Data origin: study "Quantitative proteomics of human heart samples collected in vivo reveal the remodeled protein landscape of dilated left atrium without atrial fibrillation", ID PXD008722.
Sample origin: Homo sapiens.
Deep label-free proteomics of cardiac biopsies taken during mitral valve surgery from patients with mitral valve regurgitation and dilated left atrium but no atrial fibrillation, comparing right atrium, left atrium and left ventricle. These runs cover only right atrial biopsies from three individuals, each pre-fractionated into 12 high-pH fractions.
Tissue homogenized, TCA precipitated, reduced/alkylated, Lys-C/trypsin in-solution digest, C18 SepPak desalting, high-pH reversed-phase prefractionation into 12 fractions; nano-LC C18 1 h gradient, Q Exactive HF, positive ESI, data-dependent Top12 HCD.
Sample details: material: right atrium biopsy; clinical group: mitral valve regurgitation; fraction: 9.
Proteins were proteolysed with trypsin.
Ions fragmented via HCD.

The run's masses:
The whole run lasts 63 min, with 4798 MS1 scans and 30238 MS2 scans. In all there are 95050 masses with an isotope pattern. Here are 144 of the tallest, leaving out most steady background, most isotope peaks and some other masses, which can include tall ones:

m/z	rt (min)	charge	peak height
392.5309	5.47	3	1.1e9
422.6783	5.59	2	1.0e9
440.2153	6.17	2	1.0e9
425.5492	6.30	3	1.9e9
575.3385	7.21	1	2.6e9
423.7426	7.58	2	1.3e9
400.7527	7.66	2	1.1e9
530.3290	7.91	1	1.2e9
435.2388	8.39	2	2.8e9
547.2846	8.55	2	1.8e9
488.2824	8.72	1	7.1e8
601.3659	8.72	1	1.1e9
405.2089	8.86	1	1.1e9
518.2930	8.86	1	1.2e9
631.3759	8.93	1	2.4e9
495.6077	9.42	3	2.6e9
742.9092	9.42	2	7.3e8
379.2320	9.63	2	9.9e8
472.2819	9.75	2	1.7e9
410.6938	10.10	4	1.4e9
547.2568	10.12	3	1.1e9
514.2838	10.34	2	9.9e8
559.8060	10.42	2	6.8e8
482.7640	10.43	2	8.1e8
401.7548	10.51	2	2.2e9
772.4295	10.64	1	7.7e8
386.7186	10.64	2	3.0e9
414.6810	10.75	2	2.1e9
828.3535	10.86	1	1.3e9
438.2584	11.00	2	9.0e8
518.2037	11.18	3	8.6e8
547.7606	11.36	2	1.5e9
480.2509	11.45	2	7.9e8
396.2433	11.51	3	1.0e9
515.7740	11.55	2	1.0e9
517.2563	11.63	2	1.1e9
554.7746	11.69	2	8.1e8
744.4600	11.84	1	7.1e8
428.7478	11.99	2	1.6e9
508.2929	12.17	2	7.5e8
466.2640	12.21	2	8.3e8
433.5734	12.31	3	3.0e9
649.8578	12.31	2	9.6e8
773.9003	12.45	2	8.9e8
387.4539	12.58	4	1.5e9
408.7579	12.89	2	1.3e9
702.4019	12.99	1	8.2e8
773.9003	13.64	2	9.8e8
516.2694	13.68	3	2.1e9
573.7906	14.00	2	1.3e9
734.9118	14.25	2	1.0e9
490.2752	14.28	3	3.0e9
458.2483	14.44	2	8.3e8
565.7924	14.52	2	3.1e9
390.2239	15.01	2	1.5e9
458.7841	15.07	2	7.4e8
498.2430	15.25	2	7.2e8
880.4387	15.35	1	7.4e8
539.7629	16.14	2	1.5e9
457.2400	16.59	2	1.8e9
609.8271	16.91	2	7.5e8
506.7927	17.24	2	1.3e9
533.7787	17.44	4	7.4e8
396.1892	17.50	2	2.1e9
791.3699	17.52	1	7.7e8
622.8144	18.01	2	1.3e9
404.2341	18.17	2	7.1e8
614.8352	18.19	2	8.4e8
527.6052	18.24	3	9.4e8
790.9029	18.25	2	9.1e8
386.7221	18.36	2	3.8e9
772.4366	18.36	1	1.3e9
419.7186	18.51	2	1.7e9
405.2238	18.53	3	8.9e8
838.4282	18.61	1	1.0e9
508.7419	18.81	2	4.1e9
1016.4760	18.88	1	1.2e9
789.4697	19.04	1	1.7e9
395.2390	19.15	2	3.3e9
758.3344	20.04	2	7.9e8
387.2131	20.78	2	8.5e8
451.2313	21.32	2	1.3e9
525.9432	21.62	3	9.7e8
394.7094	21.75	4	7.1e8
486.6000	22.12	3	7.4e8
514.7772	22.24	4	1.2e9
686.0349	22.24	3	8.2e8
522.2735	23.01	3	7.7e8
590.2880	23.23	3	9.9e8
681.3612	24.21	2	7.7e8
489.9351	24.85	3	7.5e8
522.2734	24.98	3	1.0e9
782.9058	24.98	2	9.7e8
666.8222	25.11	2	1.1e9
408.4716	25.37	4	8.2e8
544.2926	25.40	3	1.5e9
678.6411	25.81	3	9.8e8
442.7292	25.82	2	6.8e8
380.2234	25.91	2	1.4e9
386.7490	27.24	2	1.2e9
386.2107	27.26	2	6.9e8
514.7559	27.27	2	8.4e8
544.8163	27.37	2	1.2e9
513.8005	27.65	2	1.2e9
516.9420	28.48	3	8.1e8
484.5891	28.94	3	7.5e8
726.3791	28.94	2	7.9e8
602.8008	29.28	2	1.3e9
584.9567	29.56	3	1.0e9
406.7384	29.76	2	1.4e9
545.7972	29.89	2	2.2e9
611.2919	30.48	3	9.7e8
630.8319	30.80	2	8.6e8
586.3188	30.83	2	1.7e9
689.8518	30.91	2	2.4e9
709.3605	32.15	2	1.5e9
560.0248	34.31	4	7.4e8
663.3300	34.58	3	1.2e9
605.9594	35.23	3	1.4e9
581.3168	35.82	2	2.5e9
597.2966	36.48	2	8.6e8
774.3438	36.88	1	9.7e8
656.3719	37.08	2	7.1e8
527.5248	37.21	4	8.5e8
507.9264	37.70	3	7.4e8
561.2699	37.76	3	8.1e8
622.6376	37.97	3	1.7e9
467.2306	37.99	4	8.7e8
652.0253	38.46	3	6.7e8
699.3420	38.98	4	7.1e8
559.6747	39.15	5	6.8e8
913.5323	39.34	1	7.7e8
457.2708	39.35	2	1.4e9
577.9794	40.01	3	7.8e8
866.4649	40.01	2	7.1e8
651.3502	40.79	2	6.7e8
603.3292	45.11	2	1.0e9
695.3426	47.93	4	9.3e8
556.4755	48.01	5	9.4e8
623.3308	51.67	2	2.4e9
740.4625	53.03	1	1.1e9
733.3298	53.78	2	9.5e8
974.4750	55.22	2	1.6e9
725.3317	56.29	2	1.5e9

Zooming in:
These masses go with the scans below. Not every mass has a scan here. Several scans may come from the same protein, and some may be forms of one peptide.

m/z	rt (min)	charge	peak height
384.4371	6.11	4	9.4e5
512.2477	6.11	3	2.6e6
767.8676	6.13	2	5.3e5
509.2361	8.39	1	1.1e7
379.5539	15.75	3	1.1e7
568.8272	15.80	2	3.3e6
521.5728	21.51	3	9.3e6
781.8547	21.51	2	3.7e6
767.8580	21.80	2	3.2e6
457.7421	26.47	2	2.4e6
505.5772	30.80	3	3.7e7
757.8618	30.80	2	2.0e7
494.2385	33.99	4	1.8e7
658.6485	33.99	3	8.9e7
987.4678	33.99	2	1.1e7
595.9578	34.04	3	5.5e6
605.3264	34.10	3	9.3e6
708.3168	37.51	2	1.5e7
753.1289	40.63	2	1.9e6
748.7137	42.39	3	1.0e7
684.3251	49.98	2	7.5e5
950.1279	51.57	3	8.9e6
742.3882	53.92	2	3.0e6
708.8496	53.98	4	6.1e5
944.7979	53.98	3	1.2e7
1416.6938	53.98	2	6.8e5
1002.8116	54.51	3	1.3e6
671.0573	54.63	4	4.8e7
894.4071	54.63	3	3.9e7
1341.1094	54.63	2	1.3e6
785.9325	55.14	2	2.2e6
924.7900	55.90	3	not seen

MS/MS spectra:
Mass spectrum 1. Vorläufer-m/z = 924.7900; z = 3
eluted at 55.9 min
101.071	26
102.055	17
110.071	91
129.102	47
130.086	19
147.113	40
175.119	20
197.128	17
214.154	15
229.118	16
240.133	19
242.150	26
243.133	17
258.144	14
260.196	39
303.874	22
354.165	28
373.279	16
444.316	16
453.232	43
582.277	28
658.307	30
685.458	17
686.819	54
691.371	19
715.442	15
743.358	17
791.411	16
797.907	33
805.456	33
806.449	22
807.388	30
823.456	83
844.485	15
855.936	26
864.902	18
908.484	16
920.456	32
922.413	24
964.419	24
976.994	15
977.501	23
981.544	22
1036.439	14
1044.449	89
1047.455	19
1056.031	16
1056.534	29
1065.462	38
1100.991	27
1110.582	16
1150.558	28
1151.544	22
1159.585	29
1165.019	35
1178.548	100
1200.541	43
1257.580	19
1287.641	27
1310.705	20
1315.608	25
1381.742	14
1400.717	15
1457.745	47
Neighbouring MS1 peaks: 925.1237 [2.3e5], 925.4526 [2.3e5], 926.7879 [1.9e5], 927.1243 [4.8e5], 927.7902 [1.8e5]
Identified fragments:
101.071 immonium Q
102.055 immonium E
110.071 immonium H
129.102 y1-H2O+
130.086 y1-NH3+
147.113 y1+
214.154 internal LQ-CO
229.118 internal DL
242.150 internal LQ
260.196 y2+
373.279 y3+
444.316 y4+
658.307 b11++
685.458 y6+
686.819 b12++
743.358 b13++
797.907 y14++
807.388 b14++
864.902 b15++
922.413 b16++
964.419 b8+
1044.449 b18++
1047.455 b9-H2O+
1065.462 b9+
1100.991 b19++
1150.558 a10+
1159.585 y10+
1165.019 b20++
1178.548 b10+
1200.541 b21++
1287.641 y11+
1315.608 b11+
1400.717 y12+
1457.745 y13+
Match: [Acetyl]-MDSGRDFLTLHGLQDDEDLQALLK 99%
From: 1-phosphatidylinositol 4,5-bisphosphate phosphodiesterase delta-1 (PLCD1, P51178)

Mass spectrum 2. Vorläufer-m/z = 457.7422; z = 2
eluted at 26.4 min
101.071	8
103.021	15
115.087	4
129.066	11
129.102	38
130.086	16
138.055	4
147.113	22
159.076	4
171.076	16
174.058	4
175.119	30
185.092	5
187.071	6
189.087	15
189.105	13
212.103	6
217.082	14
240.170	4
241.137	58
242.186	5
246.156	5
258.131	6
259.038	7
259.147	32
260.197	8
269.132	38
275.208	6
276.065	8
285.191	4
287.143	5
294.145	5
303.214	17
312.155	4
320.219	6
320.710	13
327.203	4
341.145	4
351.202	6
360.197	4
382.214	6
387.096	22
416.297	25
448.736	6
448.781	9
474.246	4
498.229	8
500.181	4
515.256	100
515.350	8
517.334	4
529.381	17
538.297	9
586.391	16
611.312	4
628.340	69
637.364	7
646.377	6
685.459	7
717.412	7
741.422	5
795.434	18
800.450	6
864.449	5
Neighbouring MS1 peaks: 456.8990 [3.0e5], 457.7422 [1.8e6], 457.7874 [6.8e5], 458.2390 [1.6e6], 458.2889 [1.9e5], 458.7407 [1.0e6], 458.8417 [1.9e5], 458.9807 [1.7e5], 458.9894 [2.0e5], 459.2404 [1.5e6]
Identified fragments:
174.058 b1+
175.119 y1+
259.147 a2+
269.132 b2-H2O+
287.143 b2+
341.145 internal NPE
448.736 precursor-H2O++
611.312 y5-NH3+
628.340 y5+
741.422 y6+
Match: [Acetyl]-MINPELR 95%
From: C-type lectin domain family 2 member A (CLEC2A, Q6UVW9)

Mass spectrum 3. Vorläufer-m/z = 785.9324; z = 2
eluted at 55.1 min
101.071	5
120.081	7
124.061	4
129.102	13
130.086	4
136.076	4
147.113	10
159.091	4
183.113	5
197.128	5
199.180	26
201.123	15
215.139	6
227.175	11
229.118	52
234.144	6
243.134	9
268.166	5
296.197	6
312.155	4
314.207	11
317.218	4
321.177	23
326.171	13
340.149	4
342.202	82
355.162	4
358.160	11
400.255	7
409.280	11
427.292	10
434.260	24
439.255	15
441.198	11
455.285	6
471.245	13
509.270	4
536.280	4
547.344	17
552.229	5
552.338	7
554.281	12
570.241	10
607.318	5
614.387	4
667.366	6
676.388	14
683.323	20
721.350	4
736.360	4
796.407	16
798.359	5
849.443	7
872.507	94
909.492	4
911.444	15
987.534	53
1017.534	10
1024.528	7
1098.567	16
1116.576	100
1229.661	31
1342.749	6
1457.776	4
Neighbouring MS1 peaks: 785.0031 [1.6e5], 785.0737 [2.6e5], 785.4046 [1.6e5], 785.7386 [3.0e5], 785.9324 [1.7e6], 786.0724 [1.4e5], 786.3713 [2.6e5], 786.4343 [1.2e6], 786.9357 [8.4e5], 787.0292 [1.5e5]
Identified fragments:
129.102 y1-H2O+
130.086 y1-NH3+
147.113 y1+
197.128 internal PV
199.180 internal LI-CO
201.123 a2+
215.139 internal IE-CO
227.175 internal LI
229.118 b2+
234.144 y2+
243.134 internal IE
312.155 internal DPV
314.207 a3+
321.177 y3+
326.171 internal PVE
340.149 internal IED-H2O
342.202 b3+
358.160 internal IED
427.292 a4+
434.260 y4+
439.255 internal PVEI
441.198 internal EDPV
455.285 b4+
471.245 internal DLIE
547.344 y5+
552.338 internal PVEII
676.388 y6+
796.407 b7+
872.507 y8+
987.534 y9+
1024.528 b9+
1098.567 y10-H2O+
1116.576 y10+
1229.661 y11+
1342.749 y12+
1457.776 y13+
Match: LDLIEDPVEIISSK 99%
From: Calsequestrin-2 (CASQ2, O14958)

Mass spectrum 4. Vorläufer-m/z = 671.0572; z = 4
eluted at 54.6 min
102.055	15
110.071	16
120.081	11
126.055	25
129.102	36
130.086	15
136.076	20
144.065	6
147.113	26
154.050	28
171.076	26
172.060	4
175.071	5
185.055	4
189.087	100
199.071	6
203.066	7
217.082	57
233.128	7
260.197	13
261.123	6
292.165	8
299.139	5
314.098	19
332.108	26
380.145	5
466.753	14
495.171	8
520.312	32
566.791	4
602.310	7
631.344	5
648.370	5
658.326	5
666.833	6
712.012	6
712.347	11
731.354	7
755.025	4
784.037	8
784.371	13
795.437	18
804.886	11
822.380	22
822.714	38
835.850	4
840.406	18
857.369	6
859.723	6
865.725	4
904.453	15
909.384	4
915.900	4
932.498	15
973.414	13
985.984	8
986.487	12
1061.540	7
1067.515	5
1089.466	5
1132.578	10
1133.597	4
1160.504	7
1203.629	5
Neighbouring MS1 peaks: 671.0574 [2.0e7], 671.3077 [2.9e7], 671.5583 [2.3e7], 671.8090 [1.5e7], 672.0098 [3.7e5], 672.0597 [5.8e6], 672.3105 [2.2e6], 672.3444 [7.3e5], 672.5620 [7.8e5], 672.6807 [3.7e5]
Identified fragments:
102.055 immonium E
110.071 immonium H
120.081 immonium F
129.102 y1-H2O+
130.086 y1-NH3+
136.076 immonium Y
147.113 y1+
175.071 internal DS-CO
185.055 internal DS-H2O
189.087 a2+
199.071 b2-H2O+
203.066 internal DS
217.082 b2+
233.128 internal PY-CO
260.197 y2+
261.123 internal PY
292.165 internal YK
314.098 b3-H2O+
332.108 b3+
380.145 internal SEY
466.753 y7++
495.171 internal DSEY
520.312 y4+
566.791 y9++
602.310 y10++
631.344 y5-NH3+
648.370 y5+
666.833 y11++
712.012 y17+++
712.347 y17+++ iso1
731.354 y12++
755.025 y18+++
784.037 y19+++
784.371 y19+++ iso1
795.437 y6+
804.886 y13++
822.380 y20+++
822.714 y20+++ iso1
840.406 y14++
904.453 y15++
932.498 y7+
985.984 y16++
986.487 y16++ iso1
1061.540 y8+
1067.515 y17++
1132.578 y9+
Match: SEDSEYYKAFEEAAEHFQPYIK 99%
From: Calsequestrin-2 (CASQ2, O14958)

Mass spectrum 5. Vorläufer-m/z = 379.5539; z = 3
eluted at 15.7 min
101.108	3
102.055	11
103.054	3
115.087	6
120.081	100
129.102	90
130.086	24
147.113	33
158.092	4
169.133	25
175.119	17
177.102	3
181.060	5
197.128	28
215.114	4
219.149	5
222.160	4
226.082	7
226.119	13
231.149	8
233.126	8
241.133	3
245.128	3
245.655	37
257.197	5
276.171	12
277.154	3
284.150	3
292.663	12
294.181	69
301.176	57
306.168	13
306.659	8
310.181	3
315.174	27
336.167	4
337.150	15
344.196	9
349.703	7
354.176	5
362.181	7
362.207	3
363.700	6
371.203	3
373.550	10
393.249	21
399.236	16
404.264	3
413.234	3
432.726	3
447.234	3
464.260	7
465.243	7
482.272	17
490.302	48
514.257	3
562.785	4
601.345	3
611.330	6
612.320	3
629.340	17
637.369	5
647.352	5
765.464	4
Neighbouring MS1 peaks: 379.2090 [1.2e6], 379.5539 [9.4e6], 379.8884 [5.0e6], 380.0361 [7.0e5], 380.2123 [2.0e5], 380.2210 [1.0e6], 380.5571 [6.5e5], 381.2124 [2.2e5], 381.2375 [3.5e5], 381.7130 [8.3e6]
Identified fragments:
101.108 immonium K
102.055 a1+
120.081 immonium F
129.102 y1-H2O+
130.086 y1-NH3+
147.113 y1+
197.128 y3++
226.082 b2-H2O+
245.128 internal FP
245.655 y4++
257.197 internal KK
276.171 y2-H2O+
277.154 y2-NH3+
294.181 y2+
315.174 b5-H2O++
344.196 a3+
354.176 b3-H2O+
363.700 b6-H2O++
373.550 precursor-H2O+++
393.249 y3+
404.264 internal KKF
413.234 b7-H2O++
482.272 b4-H2O+
490.302 y4+
629.340 b5-H2O+
637.369 y5+
647.352 b5+
765.464 y6+
Match: ENKKFPVFK 99%
From: Cystatin-B (CSTB, P04080)

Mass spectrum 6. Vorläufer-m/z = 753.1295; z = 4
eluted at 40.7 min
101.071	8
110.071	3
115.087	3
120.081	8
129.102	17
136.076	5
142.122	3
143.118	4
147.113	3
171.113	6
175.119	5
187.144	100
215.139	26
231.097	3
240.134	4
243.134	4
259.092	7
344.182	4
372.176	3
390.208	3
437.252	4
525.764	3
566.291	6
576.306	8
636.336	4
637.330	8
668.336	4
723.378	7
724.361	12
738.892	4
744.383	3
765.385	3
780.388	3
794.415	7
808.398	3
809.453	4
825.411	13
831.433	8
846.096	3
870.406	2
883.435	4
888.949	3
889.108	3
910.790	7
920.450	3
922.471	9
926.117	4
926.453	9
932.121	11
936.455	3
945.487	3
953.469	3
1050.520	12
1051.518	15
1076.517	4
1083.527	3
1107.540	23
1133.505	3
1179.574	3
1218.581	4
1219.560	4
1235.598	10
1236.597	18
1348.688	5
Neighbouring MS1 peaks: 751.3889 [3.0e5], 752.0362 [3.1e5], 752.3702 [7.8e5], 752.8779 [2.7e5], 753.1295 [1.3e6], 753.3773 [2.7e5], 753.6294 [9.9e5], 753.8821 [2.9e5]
Identified fragments:
101.071 immonium Q
136.076 immonium Y
175.119 y1+
187.144 a2+
215.139 b2+
231.097 internal EE-CO
243.134 internal IE
259.092 internal EE
344.182 b3+
372.176 internal IEE
437.252 y3+
525.764 y9++
566.291 y4+
637.330 y5+
724.361 y6+
738.892 y13++
765.385 y20+++
794.415 y14-NH3++
808.398 y21+++
825.411 y7+
831.433 y15++
846.096 y22+++
888.949 y16++
889.108 y23+++
932.121 y24+++
945.487 y17++
953.469 y8+
1050.520 y9+
1051.518 y9+ iso1
1083.527 y19++
1107.540 y10+
1218.581 y11-NH3+
1235.598 y11+
1236.597 y11+ iso1
1348.688 y12+
Match: TIEELEKEM[Oxidation]LN[Deamidated]GQKLQGPQTSAEVYR at M+1 90%
From: Glycerol-3-phosphate dehydrogenase 1-like protein (GPD1L, Q8N335)

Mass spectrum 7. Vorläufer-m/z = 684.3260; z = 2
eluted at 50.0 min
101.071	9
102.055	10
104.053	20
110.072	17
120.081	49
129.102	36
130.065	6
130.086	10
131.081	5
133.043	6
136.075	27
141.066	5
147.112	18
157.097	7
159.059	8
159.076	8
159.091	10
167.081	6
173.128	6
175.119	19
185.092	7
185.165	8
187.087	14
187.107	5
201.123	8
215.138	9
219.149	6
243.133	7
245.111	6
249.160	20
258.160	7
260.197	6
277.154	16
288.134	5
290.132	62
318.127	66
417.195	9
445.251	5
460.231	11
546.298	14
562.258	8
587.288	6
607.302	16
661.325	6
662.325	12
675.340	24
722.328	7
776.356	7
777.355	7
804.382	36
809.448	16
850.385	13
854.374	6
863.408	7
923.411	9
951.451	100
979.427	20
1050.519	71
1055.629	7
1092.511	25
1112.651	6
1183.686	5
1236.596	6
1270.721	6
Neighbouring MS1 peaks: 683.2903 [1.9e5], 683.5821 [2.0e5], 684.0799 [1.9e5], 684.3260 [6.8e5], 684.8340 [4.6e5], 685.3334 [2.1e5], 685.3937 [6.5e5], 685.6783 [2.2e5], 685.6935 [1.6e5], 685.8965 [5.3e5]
Identified fragments:
102.055 immonium E
104.053 immonium M
120.081 immonium F
159.091 immonium W
173.128 internal TV-CO
175.119 y1+
201.123 internal TV
290.132 a2+
318.127 b2+
417.195 b3+
445.251 y4+
546.298 y5+
675.340 y6+
804.382 y7+
951.451 y8+
1050.519 y9+
1236.596 y10+
Match: MWVFEETVNGR 99%
From: Glycerol-3-phosphate dehydrogenase 1-like protein (GPD1L, Q8N335)

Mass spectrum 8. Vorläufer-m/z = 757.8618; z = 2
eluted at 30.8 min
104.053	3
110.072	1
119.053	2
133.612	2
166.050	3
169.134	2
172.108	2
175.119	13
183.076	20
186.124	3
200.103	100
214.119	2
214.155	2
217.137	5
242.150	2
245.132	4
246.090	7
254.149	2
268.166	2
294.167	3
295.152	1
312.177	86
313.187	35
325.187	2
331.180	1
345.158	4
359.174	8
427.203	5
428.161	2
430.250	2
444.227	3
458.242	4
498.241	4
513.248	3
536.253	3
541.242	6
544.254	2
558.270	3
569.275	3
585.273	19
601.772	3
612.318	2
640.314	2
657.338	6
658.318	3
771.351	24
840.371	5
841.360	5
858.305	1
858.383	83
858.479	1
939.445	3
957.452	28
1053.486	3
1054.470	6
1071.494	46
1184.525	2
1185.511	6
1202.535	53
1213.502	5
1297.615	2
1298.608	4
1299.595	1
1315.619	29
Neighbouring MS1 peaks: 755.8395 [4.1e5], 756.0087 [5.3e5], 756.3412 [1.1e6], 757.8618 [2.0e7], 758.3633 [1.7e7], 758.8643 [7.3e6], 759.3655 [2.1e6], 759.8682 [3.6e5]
Identified fragments:
104.053 immonium M
110.072 immonium H
172.108 a2+
175.119 y1+
183.076 b2-NH3+
186.124 internal NV-CO
200.103 b2+
214.119 internal NV
214.155 internal QI-CO
217.137 internal IM-CO
242.150 internal QI
245.132 internal IM
246.090 internal MN
294.167 y2-H2O+
295.152 y2-NH3+
312.177 y2+
313.187 b3+
345.158 internal MNV
359.174 internal IMN
427.203 y3+
444.227 b4+
458.242 internal IMNV
498.241 y4+
536.253 y9++
541.242 b5-NH3+
558.270 b5+
585.273 y5+
601.772 y10++
640.314 b6-NH3+
657.338 b6+
658.318 y11++
771.351 y6+
840.371 y7-H2O+
841.360 y7-NH3+
858.383 y7+
939.445 y8-H2O+
957.452 y8+
1053.486 y9-H2O+
1054.470 y9-NH3+
1071.494 y9+
1184.525 y10-H2O+
1185.511 y10-NH3+
1202.535 y10+
1297.615 y11-H2O+
1298.608 y11-H2O+ iso1
1315.619 y11+
Match: AQIMNVSWSADHR 99%
From: Lipoamide acyltransferase component of branched-chain alpha-keto acid dehydrogenase complex, mitochondrial (DBT, P11182)

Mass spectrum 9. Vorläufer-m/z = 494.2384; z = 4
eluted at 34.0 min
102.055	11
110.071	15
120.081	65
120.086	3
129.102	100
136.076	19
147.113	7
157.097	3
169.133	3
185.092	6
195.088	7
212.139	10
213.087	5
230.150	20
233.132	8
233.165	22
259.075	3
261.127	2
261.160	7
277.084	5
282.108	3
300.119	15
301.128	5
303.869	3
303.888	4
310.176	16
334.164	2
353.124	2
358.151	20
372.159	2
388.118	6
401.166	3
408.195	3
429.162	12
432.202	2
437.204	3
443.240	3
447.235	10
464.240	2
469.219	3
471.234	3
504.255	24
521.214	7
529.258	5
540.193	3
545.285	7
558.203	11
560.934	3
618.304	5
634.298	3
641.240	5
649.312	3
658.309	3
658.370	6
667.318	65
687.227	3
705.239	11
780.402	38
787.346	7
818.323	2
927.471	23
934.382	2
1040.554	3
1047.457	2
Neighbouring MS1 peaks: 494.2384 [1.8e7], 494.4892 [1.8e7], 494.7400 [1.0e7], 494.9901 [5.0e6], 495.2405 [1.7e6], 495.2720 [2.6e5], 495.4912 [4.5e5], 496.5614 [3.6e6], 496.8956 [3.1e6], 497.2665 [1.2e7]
Identified fragments:
102.055 immonium E
110.071 immonium H
120.081 immonium F
129.102 y1-H2O+
136.076 immonium Y
147.113 y1+
157.097 internal PS-CO
185.092 internal PS
195.088 internal GH
212.139 b2-H2O+
230.150 b2+
233.132 internal M[Oxidation]L-CO
233.165 internal LF-CO
259.075 internal EM[Oxidation]-H2O
261.127 internal M[Oxidation]L
261.160 internal LF
277.084 internal EM[Oxidation]
282.108 internal PSD-H2O
300.119 internal PSD
301.128 internal HY
310.176 y2+
334.164 y5++
358.151 internal YGH
408.195 internal M[Oxidation]LF
429.162 internal PSDE
447.235 y3+
464.240 y7++
471.234 internal IYGH
504.255 y4+
521.214 internal YGHY
529.258 b5+
558.203 internal PSDEE
658.309 b6+
667.318 y5+
705.239 internal PSDEEM[Oxidation]
780.402 y6+
787.346 b7+
927.471 y7+
934.382 b8+
1040.554 y8+
1047.457 b9+
Match: TKPSDEEM[Oxidation]LFIYGHYK 99%
From: Acyl-CoA-binding protein (DBI, P07108)

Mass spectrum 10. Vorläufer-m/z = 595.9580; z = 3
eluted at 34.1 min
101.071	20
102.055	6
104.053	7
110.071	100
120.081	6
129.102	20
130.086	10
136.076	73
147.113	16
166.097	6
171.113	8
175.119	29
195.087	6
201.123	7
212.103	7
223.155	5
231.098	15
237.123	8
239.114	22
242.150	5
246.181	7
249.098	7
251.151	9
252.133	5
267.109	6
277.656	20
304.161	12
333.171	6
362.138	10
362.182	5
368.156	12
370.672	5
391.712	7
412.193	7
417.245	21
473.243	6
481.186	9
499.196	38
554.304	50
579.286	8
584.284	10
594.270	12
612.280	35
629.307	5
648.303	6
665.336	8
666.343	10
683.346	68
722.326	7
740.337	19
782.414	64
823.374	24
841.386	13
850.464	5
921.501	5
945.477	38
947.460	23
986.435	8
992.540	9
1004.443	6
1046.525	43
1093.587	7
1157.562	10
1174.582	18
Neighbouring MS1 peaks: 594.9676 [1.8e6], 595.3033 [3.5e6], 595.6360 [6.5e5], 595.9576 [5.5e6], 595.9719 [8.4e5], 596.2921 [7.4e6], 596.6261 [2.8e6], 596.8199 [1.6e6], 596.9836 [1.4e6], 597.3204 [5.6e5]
Identified fragments:
101.071 immonium Q
102.055 immonium E
104.053 immonium M
110.071 immonium H
136.076 immonium Y
175.119 y1+
223.155 internal HI-CO
231.098 internal TE
239.114 b2+
242.150 internal IQ
249.098 internal EH-H2O
251.151 internal HI
267.109 internal EH
277.656 y4++
304.161 y2+
333.171 y5-H2O++
362.138 internal TEM
368.156 b3+
370.672 b6++
391.712 y6++
412.193 b7-H2O++
417.245 y3+
473.243 y7++
481.186 b4-H2O+
499.196 b4+
554.304 y4+
579.286 y9-NH3++
584.284 a5+
594.270 b5-H2O+
612.280 b5+
665.336 y5-H2O+
683.346 y5+
722.326 b6-H2O+
740.337 b6+
782.414 y6+
823.374 b7-H2O+
841.386 b7+
945.477 y7+
986.435 b8-H2O+
1004.443 b8+
1046.525 y8+
1157.562 y9-NH3+
1174.582 y9+
Match: HTEMIQTYVEHIER 99%
From: C-Jun-amino-terminal kinase-interacting protein 3 (MAPK8IP3, Q9UPT6)

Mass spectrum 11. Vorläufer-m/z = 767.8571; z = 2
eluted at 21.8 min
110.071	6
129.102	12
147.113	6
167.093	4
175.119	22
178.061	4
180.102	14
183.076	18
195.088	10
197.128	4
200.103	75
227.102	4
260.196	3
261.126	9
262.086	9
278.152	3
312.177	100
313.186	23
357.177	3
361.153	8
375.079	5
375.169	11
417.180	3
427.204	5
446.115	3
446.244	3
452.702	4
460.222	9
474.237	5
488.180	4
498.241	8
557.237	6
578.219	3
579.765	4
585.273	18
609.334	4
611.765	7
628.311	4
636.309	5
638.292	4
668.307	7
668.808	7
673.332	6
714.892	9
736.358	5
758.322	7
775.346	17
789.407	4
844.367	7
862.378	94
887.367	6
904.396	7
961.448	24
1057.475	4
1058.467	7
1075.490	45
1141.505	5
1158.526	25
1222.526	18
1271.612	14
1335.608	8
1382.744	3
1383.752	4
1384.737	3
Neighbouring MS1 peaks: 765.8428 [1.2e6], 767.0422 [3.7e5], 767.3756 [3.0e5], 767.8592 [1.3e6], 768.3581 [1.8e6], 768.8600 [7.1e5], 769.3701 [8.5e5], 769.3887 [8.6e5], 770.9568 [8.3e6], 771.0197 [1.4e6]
Compared with scan 8, the neutral mass is about 19.99 Da heavier. Recurring here: scan 8's b2+, b3+, y1+, y2+, y3+, y4+ and y5+. Moved by the same mass, divided by the ion's charge: that scan's y10+ to 1222.526, y10++ to 611.765, y11+ to 1335.608, y11++ to 668.307.
Identified fragments:
110.071 immonium H
175.119 y1+
183.076 b2-NH3+
200.103 b2+
261.126 internal IM[Oxidation]
262.086 internal M[Oxidation]N
312.177 y2+
313.186 b3+
361.153 internal M[Oxidation]NV
375.169 internal IM[Oxidation]N
427.204 y3+
460.222 b4+
474.237 internal IM[Oxidation]NV
498.241 y4+
557.237 b5-NH3+
579.765 y10-CH4SO++
585.273 y5+
609.334 b6-CH4SO+
611.765 y10++
636.309 y11-CH4SO++
668.307 y11++
668.808 y11++ iso1
673.332 b6+
758.322 y6-NH3+
775.346 y6+
844.367 y7-H2O+
862.378 y7+
961.448 y8+
1057.475 y9-H2O+
1058.467 y9-NH3+
1075.490 y9+
1158.526 y10-CH4SO+
1222.526 y10+
1271.612 y11-CH4SO+
1335.608 y11+
Match: AQIM[Oxidation]NVSW[Trp->Kynurenin]SADHR 90%
From: Lipoamide acyltransferase component of branched-chain alpha-keto acid dehydrogenase complex, mitochondrial (DBT, P11182)

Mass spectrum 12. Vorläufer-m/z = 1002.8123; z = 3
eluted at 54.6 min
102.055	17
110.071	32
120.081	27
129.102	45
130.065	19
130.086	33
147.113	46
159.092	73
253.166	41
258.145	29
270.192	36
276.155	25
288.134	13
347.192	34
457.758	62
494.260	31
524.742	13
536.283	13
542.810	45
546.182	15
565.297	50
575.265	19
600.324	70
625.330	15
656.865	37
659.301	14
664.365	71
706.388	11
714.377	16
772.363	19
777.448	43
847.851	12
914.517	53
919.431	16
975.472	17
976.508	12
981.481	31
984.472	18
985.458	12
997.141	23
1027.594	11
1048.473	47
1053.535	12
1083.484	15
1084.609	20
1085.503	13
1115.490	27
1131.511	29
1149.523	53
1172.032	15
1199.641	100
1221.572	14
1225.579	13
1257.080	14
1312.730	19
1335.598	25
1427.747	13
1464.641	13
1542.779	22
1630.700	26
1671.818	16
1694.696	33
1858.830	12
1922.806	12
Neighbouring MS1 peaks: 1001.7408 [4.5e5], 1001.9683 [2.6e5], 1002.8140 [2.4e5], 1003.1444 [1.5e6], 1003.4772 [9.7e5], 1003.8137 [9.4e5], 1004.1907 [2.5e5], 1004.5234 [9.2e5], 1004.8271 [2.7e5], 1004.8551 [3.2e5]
Identified fragments:
102.055 immonium E
110.071 immonium H
120.081 immonium F
129.102 y1-H2O+
130.086 y1-NH3+
147.113 y1+
159.092 immonium W
253.166 b2-NH3+
258.145 y2-H2O+
270.192 b2+
276.155 y2+
288.134 internal TW
347.192 y3+
457.758 y8++
494.260 y4+
524.742 b8++
542.810 y10++
546.182 internal WEDD
565.297 y5+
575.265 b9++
600.324 y11++
625.330 b5+
656.865 y12++
659.301 b10-H2O++
664.365 y6+
714.377 y13++
772.363 b6+
777.448 y7+
847.851 b13++
919.431 b7+
981.481 precursor-CH4SO+++
984.472 b8-CH4SO+
997.141 precursor-NH3+++
1027.594 y9+
1048.473 b8+
1084.609 y10+
1115.490 b18++
1131.511 b9-H2O+
1149.523 b9+
1172.032 b19++
1199.641 y11+
1221.572 b20++
1257.080 b21++
1312.730 y12+
1335.598 b10+
1427.747 y13+
1464.641 b11+
1542.779 y14+
1630.700 b13-CH4SO+
1671.818 y15+
1694.696 b13+
1922.806 b15+
Match: LRPEEM[Oxidation]FETWEDDLN[Deamidated]GIHIVAFAEK 99%
From: Calsequestrin-2 (CASQ2, O14958)

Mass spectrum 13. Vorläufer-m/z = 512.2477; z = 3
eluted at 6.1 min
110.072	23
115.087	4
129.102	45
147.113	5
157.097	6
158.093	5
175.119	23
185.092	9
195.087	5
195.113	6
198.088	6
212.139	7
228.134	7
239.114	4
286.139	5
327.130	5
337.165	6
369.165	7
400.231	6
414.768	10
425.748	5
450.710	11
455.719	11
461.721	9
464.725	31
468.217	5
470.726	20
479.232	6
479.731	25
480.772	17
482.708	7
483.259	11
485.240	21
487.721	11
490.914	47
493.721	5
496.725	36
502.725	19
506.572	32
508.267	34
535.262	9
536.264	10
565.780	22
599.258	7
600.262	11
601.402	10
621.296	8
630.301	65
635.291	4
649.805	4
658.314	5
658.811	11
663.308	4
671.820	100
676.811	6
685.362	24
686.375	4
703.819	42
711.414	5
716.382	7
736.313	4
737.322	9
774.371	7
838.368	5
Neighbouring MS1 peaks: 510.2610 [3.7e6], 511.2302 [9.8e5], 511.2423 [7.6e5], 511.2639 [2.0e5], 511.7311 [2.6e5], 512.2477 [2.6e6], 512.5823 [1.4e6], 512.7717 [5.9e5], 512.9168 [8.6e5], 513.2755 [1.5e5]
Identified fragments:
158.093 y1-NH3+
175.119 y1+
212.139 b2-CH4SO+
286.139 internal PST
400.231 y3+
490.914 precursor-CH4SO+++
506.572 precursor-NH3+++
508.267 y9++
565.780 y10++
621.296 y11-H2O++
630.301 y11++
671.820 y12-CH4SO++
685.362 y6+
703.819 y12++
Match: KM[Oxidation]EDSSRPSTPQR 99%
From: Leiomodin-2 (LMOD2, Q6P5Q4)

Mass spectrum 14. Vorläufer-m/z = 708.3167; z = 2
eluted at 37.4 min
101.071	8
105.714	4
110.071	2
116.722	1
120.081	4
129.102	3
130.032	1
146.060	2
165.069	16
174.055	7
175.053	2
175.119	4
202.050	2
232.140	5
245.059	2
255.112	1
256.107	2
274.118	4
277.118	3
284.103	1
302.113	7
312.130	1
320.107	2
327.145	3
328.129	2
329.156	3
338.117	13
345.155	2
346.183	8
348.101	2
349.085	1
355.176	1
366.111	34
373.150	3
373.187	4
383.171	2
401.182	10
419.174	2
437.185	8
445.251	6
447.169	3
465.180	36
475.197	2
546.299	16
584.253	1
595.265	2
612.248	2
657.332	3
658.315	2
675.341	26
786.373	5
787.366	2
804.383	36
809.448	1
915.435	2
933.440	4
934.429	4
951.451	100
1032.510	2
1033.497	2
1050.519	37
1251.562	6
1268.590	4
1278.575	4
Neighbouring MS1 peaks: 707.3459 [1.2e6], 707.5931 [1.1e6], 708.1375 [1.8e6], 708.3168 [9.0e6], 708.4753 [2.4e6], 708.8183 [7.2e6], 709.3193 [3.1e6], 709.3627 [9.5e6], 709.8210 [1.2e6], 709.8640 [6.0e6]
Relative to scan 7, the neutral mass is about 47.98 Da heavier. The peaks in common include scan 7's y1+, y4+, y5+, y6+, y7+, y8+ and y9+. Shifted by that mass: scan 7's b2+ to 366.111, b3+ to 465.180.
Identified fragments:
120.081 immonium F
175.119 y1+
232.140 y2+
277.118 internal FE
302.113 b2-CH4SO+
329.156 y3-NH3+
338.117 a2+
346.183 y3+
348.101 b2-H2O+
366.111 b2+
401.182 b3-CH4SO+
437.185 a3+
445.251 y4+
447.169 b3-H2O+
465.180 b3+
546.299 y5+
584.253 a4+
612.248 b4+
657.332 y6-H2O+
658.315 y6-NH3+
675.341 y6+
786.373 y7-H2O+
804.383 y7+
933.440 y8-H2O+
934.429 y8-NH3+
951.451 y8+
1032.510 y9-H2O+
1033.497 y9-NH3+
1050.519 y9+
1251.562 y10-NH3+
1268.590 y10+
Match: M[Oxidation]W[Dioxidation]VFEETVNGR 90%
From: Glycerol-3-phosphate dehydrogenase 1-like protein (GPD1L, Q8N335)

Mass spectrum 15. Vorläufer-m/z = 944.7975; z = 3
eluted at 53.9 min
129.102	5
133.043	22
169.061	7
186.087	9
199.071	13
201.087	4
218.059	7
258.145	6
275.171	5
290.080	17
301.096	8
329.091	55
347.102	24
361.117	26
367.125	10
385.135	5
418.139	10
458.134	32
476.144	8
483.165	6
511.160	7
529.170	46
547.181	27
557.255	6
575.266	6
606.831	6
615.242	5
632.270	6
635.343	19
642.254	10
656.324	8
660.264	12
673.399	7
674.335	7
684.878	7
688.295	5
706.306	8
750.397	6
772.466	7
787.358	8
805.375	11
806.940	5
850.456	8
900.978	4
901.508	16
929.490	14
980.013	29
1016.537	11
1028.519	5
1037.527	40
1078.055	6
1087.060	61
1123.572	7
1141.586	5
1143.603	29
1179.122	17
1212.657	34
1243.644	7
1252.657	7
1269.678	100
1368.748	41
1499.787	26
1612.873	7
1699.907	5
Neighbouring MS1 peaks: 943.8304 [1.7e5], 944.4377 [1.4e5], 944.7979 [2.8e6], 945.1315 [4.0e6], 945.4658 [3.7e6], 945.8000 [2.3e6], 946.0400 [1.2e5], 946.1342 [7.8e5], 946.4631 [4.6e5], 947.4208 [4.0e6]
Identified fragments:
129.102 y1-H2O+
133.043 immonium C(cam)
169.061 b2-H2O+
201.087 internal EA
218.059 internal GC[Carbamidomethyl]
258.145 y2-NH3+
275.171 y2+
290.080 internal C[Carbamidomethyl]E
329.091 b3-H2O+
347.102 b3+
361.117 internal C[Carbamidomethyl]EA
418.139 internal GC[Carbamidomethyl]EA
458.134 b4-H2O+
476.144 b4+
529.170 b5-H2O+
547.181 b5+
606.831 y10++
632.270 a6+
635.343 y11++
642.254 b6-H2O+
660.264 b6+
673.399 y5+
684.878 y12++
750.397 y13++
772.466 y6+
806.940 y14++
850.456 y15++
900.978 y16++
901.508 y7+
929.490 y17++
980.013 y18++
1016.537 y8+
1028.519 y19-H2O++
1037.527 y19++
1078.055 y20-H2O++
1087.060 y20++
1143.603 y21++
1179.122 y22++
1212.657 y10+
1243.644 y23++
1252.657 y11-NH3+
1269.678 y11+
1368.748 y12+
1499.787 y13+
1612.873 y14+
1699.907 y15+
Match: EGC[Carbamidomethyl]EAIVDTGTSLMVGPVDEVRELQK 99%
From: Cathepsin D (CTSD, P07339)

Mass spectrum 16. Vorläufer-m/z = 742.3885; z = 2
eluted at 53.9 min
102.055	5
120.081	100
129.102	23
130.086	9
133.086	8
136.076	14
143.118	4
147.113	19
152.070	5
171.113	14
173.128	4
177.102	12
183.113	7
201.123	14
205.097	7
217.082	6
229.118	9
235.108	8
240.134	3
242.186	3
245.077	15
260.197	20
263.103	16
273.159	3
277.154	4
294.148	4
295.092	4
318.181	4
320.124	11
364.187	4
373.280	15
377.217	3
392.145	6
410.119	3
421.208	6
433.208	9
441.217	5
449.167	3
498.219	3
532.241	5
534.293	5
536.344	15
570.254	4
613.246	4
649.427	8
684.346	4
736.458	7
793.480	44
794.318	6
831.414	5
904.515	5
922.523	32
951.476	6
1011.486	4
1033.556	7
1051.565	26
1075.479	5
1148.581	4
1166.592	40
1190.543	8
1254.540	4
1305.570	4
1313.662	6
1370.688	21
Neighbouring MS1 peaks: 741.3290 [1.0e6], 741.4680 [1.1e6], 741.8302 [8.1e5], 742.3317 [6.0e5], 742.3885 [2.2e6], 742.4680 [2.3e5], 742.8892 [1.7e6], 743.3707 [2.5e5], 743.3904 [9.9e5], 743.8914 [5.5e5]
Identified fragments:
102.055 immonium E
120.081 immonium F
129.102 y1-H2O+
130.086 y1-NH3+
136.076 immonium Y
143.118 a2+
147.113 y1+
171.113 b2+
173.128 internal SL-CO
177.102 internal GF-CO
183.113 internal SL-H2O
201.123 internal SL
205.097 internal GF
217.082 internal DE-CO
235.108 internal FD-CO
242.186 y2-H2O+
245.077 internal DE
260.197 y2+
263.103 internal FD
277.154 internal LY
318.181 b3+
320.124 internal GFD
364.187 internal SLY
373.280 y3+
392.145 internal FDE
421.208 internal GSLY
433.208 b4+
449.167 internal GFDE
536.344 y4+
649.427 y5+
736.458 y6+
793.480 y7+
904.515 y8-H2O+
922.523 y8+
1033.556 y9-H2O+
1051.565 y9+
1148.581 y10-H2O+
1166.592 y10+
1313.662 y11+
1370.688 y12+
Match: LGFDEEGSLYILK 99%
From: Calsequestrin-2 (CASQ2, O14958)

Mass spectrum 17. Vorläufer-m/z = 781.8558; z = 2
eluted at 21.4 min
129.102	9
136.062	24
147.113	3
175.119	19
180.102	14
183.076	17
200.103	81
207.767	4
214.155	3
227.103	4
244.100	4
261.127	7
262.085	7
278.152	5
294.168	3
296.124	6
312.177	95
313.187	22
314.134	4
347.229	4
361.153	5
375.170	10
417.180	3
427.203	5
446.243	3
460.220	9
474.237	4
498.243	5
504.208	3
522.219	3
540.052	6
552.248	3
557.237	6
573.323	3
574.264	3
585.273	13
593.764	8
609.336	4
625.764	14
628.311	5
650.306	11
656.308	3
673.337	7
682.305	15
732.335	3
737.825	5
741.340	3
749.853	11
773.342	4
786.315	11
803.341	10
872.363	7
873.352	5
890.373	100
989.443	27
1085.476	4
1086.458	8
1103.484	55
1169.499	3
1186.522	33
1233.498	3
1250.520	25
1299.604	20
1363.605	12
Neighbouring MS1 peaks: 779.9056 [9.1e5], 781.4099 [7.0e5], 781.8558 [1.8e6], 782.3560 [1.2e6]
Compared with scan 11, the neutral mass is about 28.00 Da heavier. The peaks in common include that scan's b3+, b4+, b6+, y1+, y2+, y3+, y4+ and y5+. Shifted by that mass: scan 11's y6+ to 803.341, y7+ to 890.373, y8+ to 989.443, y9+ to 1103.484, y10+ to 1250.520.
Identified fragments:
175.119 y1+
183.076 b2-NH3+
200.103 b2+
261.127 internal IM[Oxidation]
262.085 internal M[Oxidation]N
294.168 y2-H2O+
312.177 y2+
313.187 b3+
361.153 internal M[Oxidation]NV
375.170 internal IM[Oxidation]N
427.203 y3+
460.220 b4+
474.237 internal IM[Oxidation]NV
498.243 y4+
552.248 y9++
557.237 b5-NH3+
574.264 b5+
585.273 y5+
593.764 y10-CH4SO++
609.336 b6-CH4SO+
625.764 y10++
650.306 y11-CH4SO++
656.308 b6-NH3+
673.337 b6+
682.305 y11++
737.825 y12-NH3++
749.853 precursor-CH4SO++
773.342 precursor-NH3++
786.315 y6-NH3+
803.341 y6+
872.363 y7-H2O+
873.352 y7-NH3+
890.373 y7+
989.443 y8+
1085.476 y9-H2O+
1086.458 y9-NH3+
1103.484 y9+
1186.522 y10-CH4SO+
1250.520 y10+
1299.604 y11-CH4SO+
1363.605 y11+
Match: AQIM[Oxidation]NVSW[Dioxidation]SADHR 90%
From: Lipoamide acyltransferase component of branched-chain alpha-keto acid dehydrogenase complex, mitochondrial (DBT, P11182)

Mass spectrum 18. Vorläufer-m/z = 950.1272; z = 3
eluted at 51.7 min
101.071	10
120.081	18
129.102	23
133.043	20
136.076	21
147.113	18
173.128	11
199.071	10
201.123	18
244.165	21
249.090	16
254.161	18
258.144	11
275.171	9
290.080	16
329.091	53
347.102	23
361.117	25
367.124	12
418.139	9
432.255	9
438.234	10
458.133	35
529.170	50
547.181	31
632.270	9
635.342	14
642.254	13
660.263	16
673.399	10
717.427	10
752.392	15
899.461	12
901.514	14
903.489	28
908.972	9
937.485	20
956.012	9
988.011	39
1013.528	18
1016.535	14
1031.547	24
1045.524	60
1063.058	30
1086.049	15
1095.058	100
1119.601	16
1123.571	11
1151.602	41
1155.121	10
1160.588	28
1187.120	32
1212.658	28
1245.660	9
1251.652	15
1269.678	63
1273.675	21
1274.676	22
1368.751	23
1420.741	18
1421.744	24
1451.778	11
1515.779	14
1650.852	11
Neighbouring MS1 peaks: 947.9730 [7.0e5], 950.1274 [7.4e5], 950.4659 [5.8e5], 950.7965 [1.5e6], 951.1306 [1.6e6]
Relative to scan 15, the neutral mass is about 15.99 Da heavier. Shared peaks include scan 15's y2+, y5+, y7+, y8+, y10+, y11+, y11++ and y12+. Shifted by that mass, divided by the ion's charge: that scan's y13+ to 1515.779, y16++ to 908.972, y17++ to 937.485, y18++ to 988.011, y19++ to 1045.524.
Identified fragments:
101.071 immonium Q
129.102 y1-H2O+
133.043 immonium C(cam)
147.113 y1+
173.128 internal SL-CO
201.123 internal SL
258.144 y2-NH3+
275.171 y2+
290.080 internal C[Carbamidomethyl]E
329.091 b3-H2O+
347.102 b3+
361.117 internal C[Carbamidomethyl]EA
418.139 internal GC[Carbamidomethyl]EA
458.133 b4-H2O+
529.170 b5-H2O+
547.181 b5+
632.270 a6+
635.342 y11++
642.254 b6-H2O+
660.263 b6+
673.399 y5+
901.514 y7+
908.972 y16++
937.485 y17++
956.012 y18-CH4SO++
988.011 y18++
1013.528 y19-CH4SO++
1016.535 y8+
1045.524 y19++
1063.058 y20-CH4SO++
1086.049 y20-H2O++
1095.058 y20++
1119.601 y21-CH4SO++
1151.602 y21++
1155.121 y22-CH4SO++
1187.120 y22++
1212.658 y10+
1269.678 y11+
1368.751 y12+
1451.778 y13-CH4SO+
1515.779 y13+
Match: EGC[Carbamidomethyl]EAIVDTGTSLM[Oxidation]VGPVDEVRELQK 99%
From: Cathepsin D (CTSD, P07339)

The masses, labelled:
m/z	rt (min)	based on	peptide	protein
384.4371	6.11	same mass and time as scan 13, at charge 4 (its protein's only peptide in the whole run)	KM[Oxidation]EDSSRPSTPQR	LMOD2 (rests on one peptide)
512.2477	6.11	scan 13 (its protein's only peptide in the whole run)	KM[Oxidation]EDSSRPSTPQR	LMOD2 (rests on one peptide)
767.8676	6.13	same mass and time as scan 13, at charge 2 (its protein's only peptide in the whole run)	KM[Oxidation]EDSSRPSTPQR	LMOD2 (rests on one peptide)
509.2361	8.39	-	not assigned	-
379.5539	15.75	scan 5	ENKKFPVFK	CSTB
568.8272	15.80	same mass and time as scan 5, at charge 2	ENKKFPVFK	CSTB
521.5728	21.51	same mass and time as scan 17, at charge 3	AQIM[Oxidation]NVSW[Dioxidation]SADHR	DBT
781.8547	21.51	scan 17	AQIM[Oxidation]NVSW[Dioxidation]SADHR	DBT
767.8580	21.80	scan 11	AQIM[Oxidation]NVSW[Trp->Kynurenin]SADHR	DBT
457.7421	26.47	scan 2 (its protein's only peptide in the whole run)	[Acetyl]-MINPELR	CLEC2A (rests on one peptide)
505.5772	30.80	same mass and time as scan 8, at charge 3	AQIMNVSWSADHR	DBT
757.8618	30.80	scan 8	AQIMNVSWSADHR	DBT
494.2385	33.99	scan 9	TKPSDEEM[Oxidation]LFIYGHYK	DBI
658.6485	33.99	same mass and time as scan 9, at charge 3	TKPSDEEM[Oxidation]LFIYGHYK	DBI
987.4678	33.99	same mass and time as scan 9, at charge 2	TKPSDEEM[Oxidation]LFIYGHYK	DBI
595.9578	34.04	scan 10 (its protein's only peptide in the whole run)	HTEMIQTYVEHIER	MAPK8IP3 (rests on one peptide)
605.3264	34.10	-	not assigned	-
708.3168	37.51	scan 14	M[Oxidation]W[Dioxidation]VFEETVNGR	GPD1L
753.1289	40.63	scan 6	TIEELEKEM[Oxidation]LN[Deamidated]GQKLQGPQTSAEVYR at M+1	GPD1L
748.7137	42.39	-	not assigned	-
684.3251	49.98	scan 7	MWVFEETVNGR	GPD1L
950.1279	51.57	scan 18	EGC[Carbamidomethyl]EAIVDTGTSLM[Oxidation]VGPVDEVRELQK	CTSD
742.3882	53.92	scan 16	LGFDEEGSLYILK	CASQ2
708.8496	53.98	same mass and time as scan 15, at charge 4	EGC[Carbamidomethyl]EAIVDTGTSLMVGPVDEVRELQK	CTSD
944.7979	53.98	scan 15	EGC[Carbamidomethyl]EAIVDTGTSLMVGPVDEVRELQK	CTSD
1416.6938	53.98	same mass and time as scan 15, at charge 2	EGC[Carbamidomethyl]EAIVDTGTSLMVGPVDEVRELQK	CTSD
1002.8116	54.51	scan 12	LRPEEM[Oxidation]FETWEDDLN[Deamidated]GIHIVAFAEK	CASQ2
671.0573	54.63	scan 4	SEDSEYYKAFEEAAEHFQPYIK	CASQ2
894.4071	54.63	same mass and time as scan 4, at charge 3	SEDSEYYKAFEEAAEHFQPYIK	CASQ2
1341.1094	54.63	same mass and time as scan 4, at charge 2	SEDSEYYKAFEEAAEHFQPYIK	CASQ2
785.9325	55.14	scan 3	LDLIEDPVEIISSK	CASQ2
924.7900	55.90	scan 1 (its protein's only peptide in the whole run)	[Acetyl]-MDSGRDFLTLHGLQDDEDLQALLK	PLCD1 (rests on one peptide)

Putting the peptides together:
- Scans 3, 4, 12 and 16: 4 peptides of Calsequestrin-2 (CASQ2, O14958). These scans cover residues 106-118, 139-152, 173-194 and 252-276 of its 399 residues.
- Scans 6, 7 and 14: 2 peptides of Glycerol-3-phosphate dehydrogenase 1-like protein (GPD1L, Q8N335). These scans cover residues 40-50 and 285-310 of its 351 residues.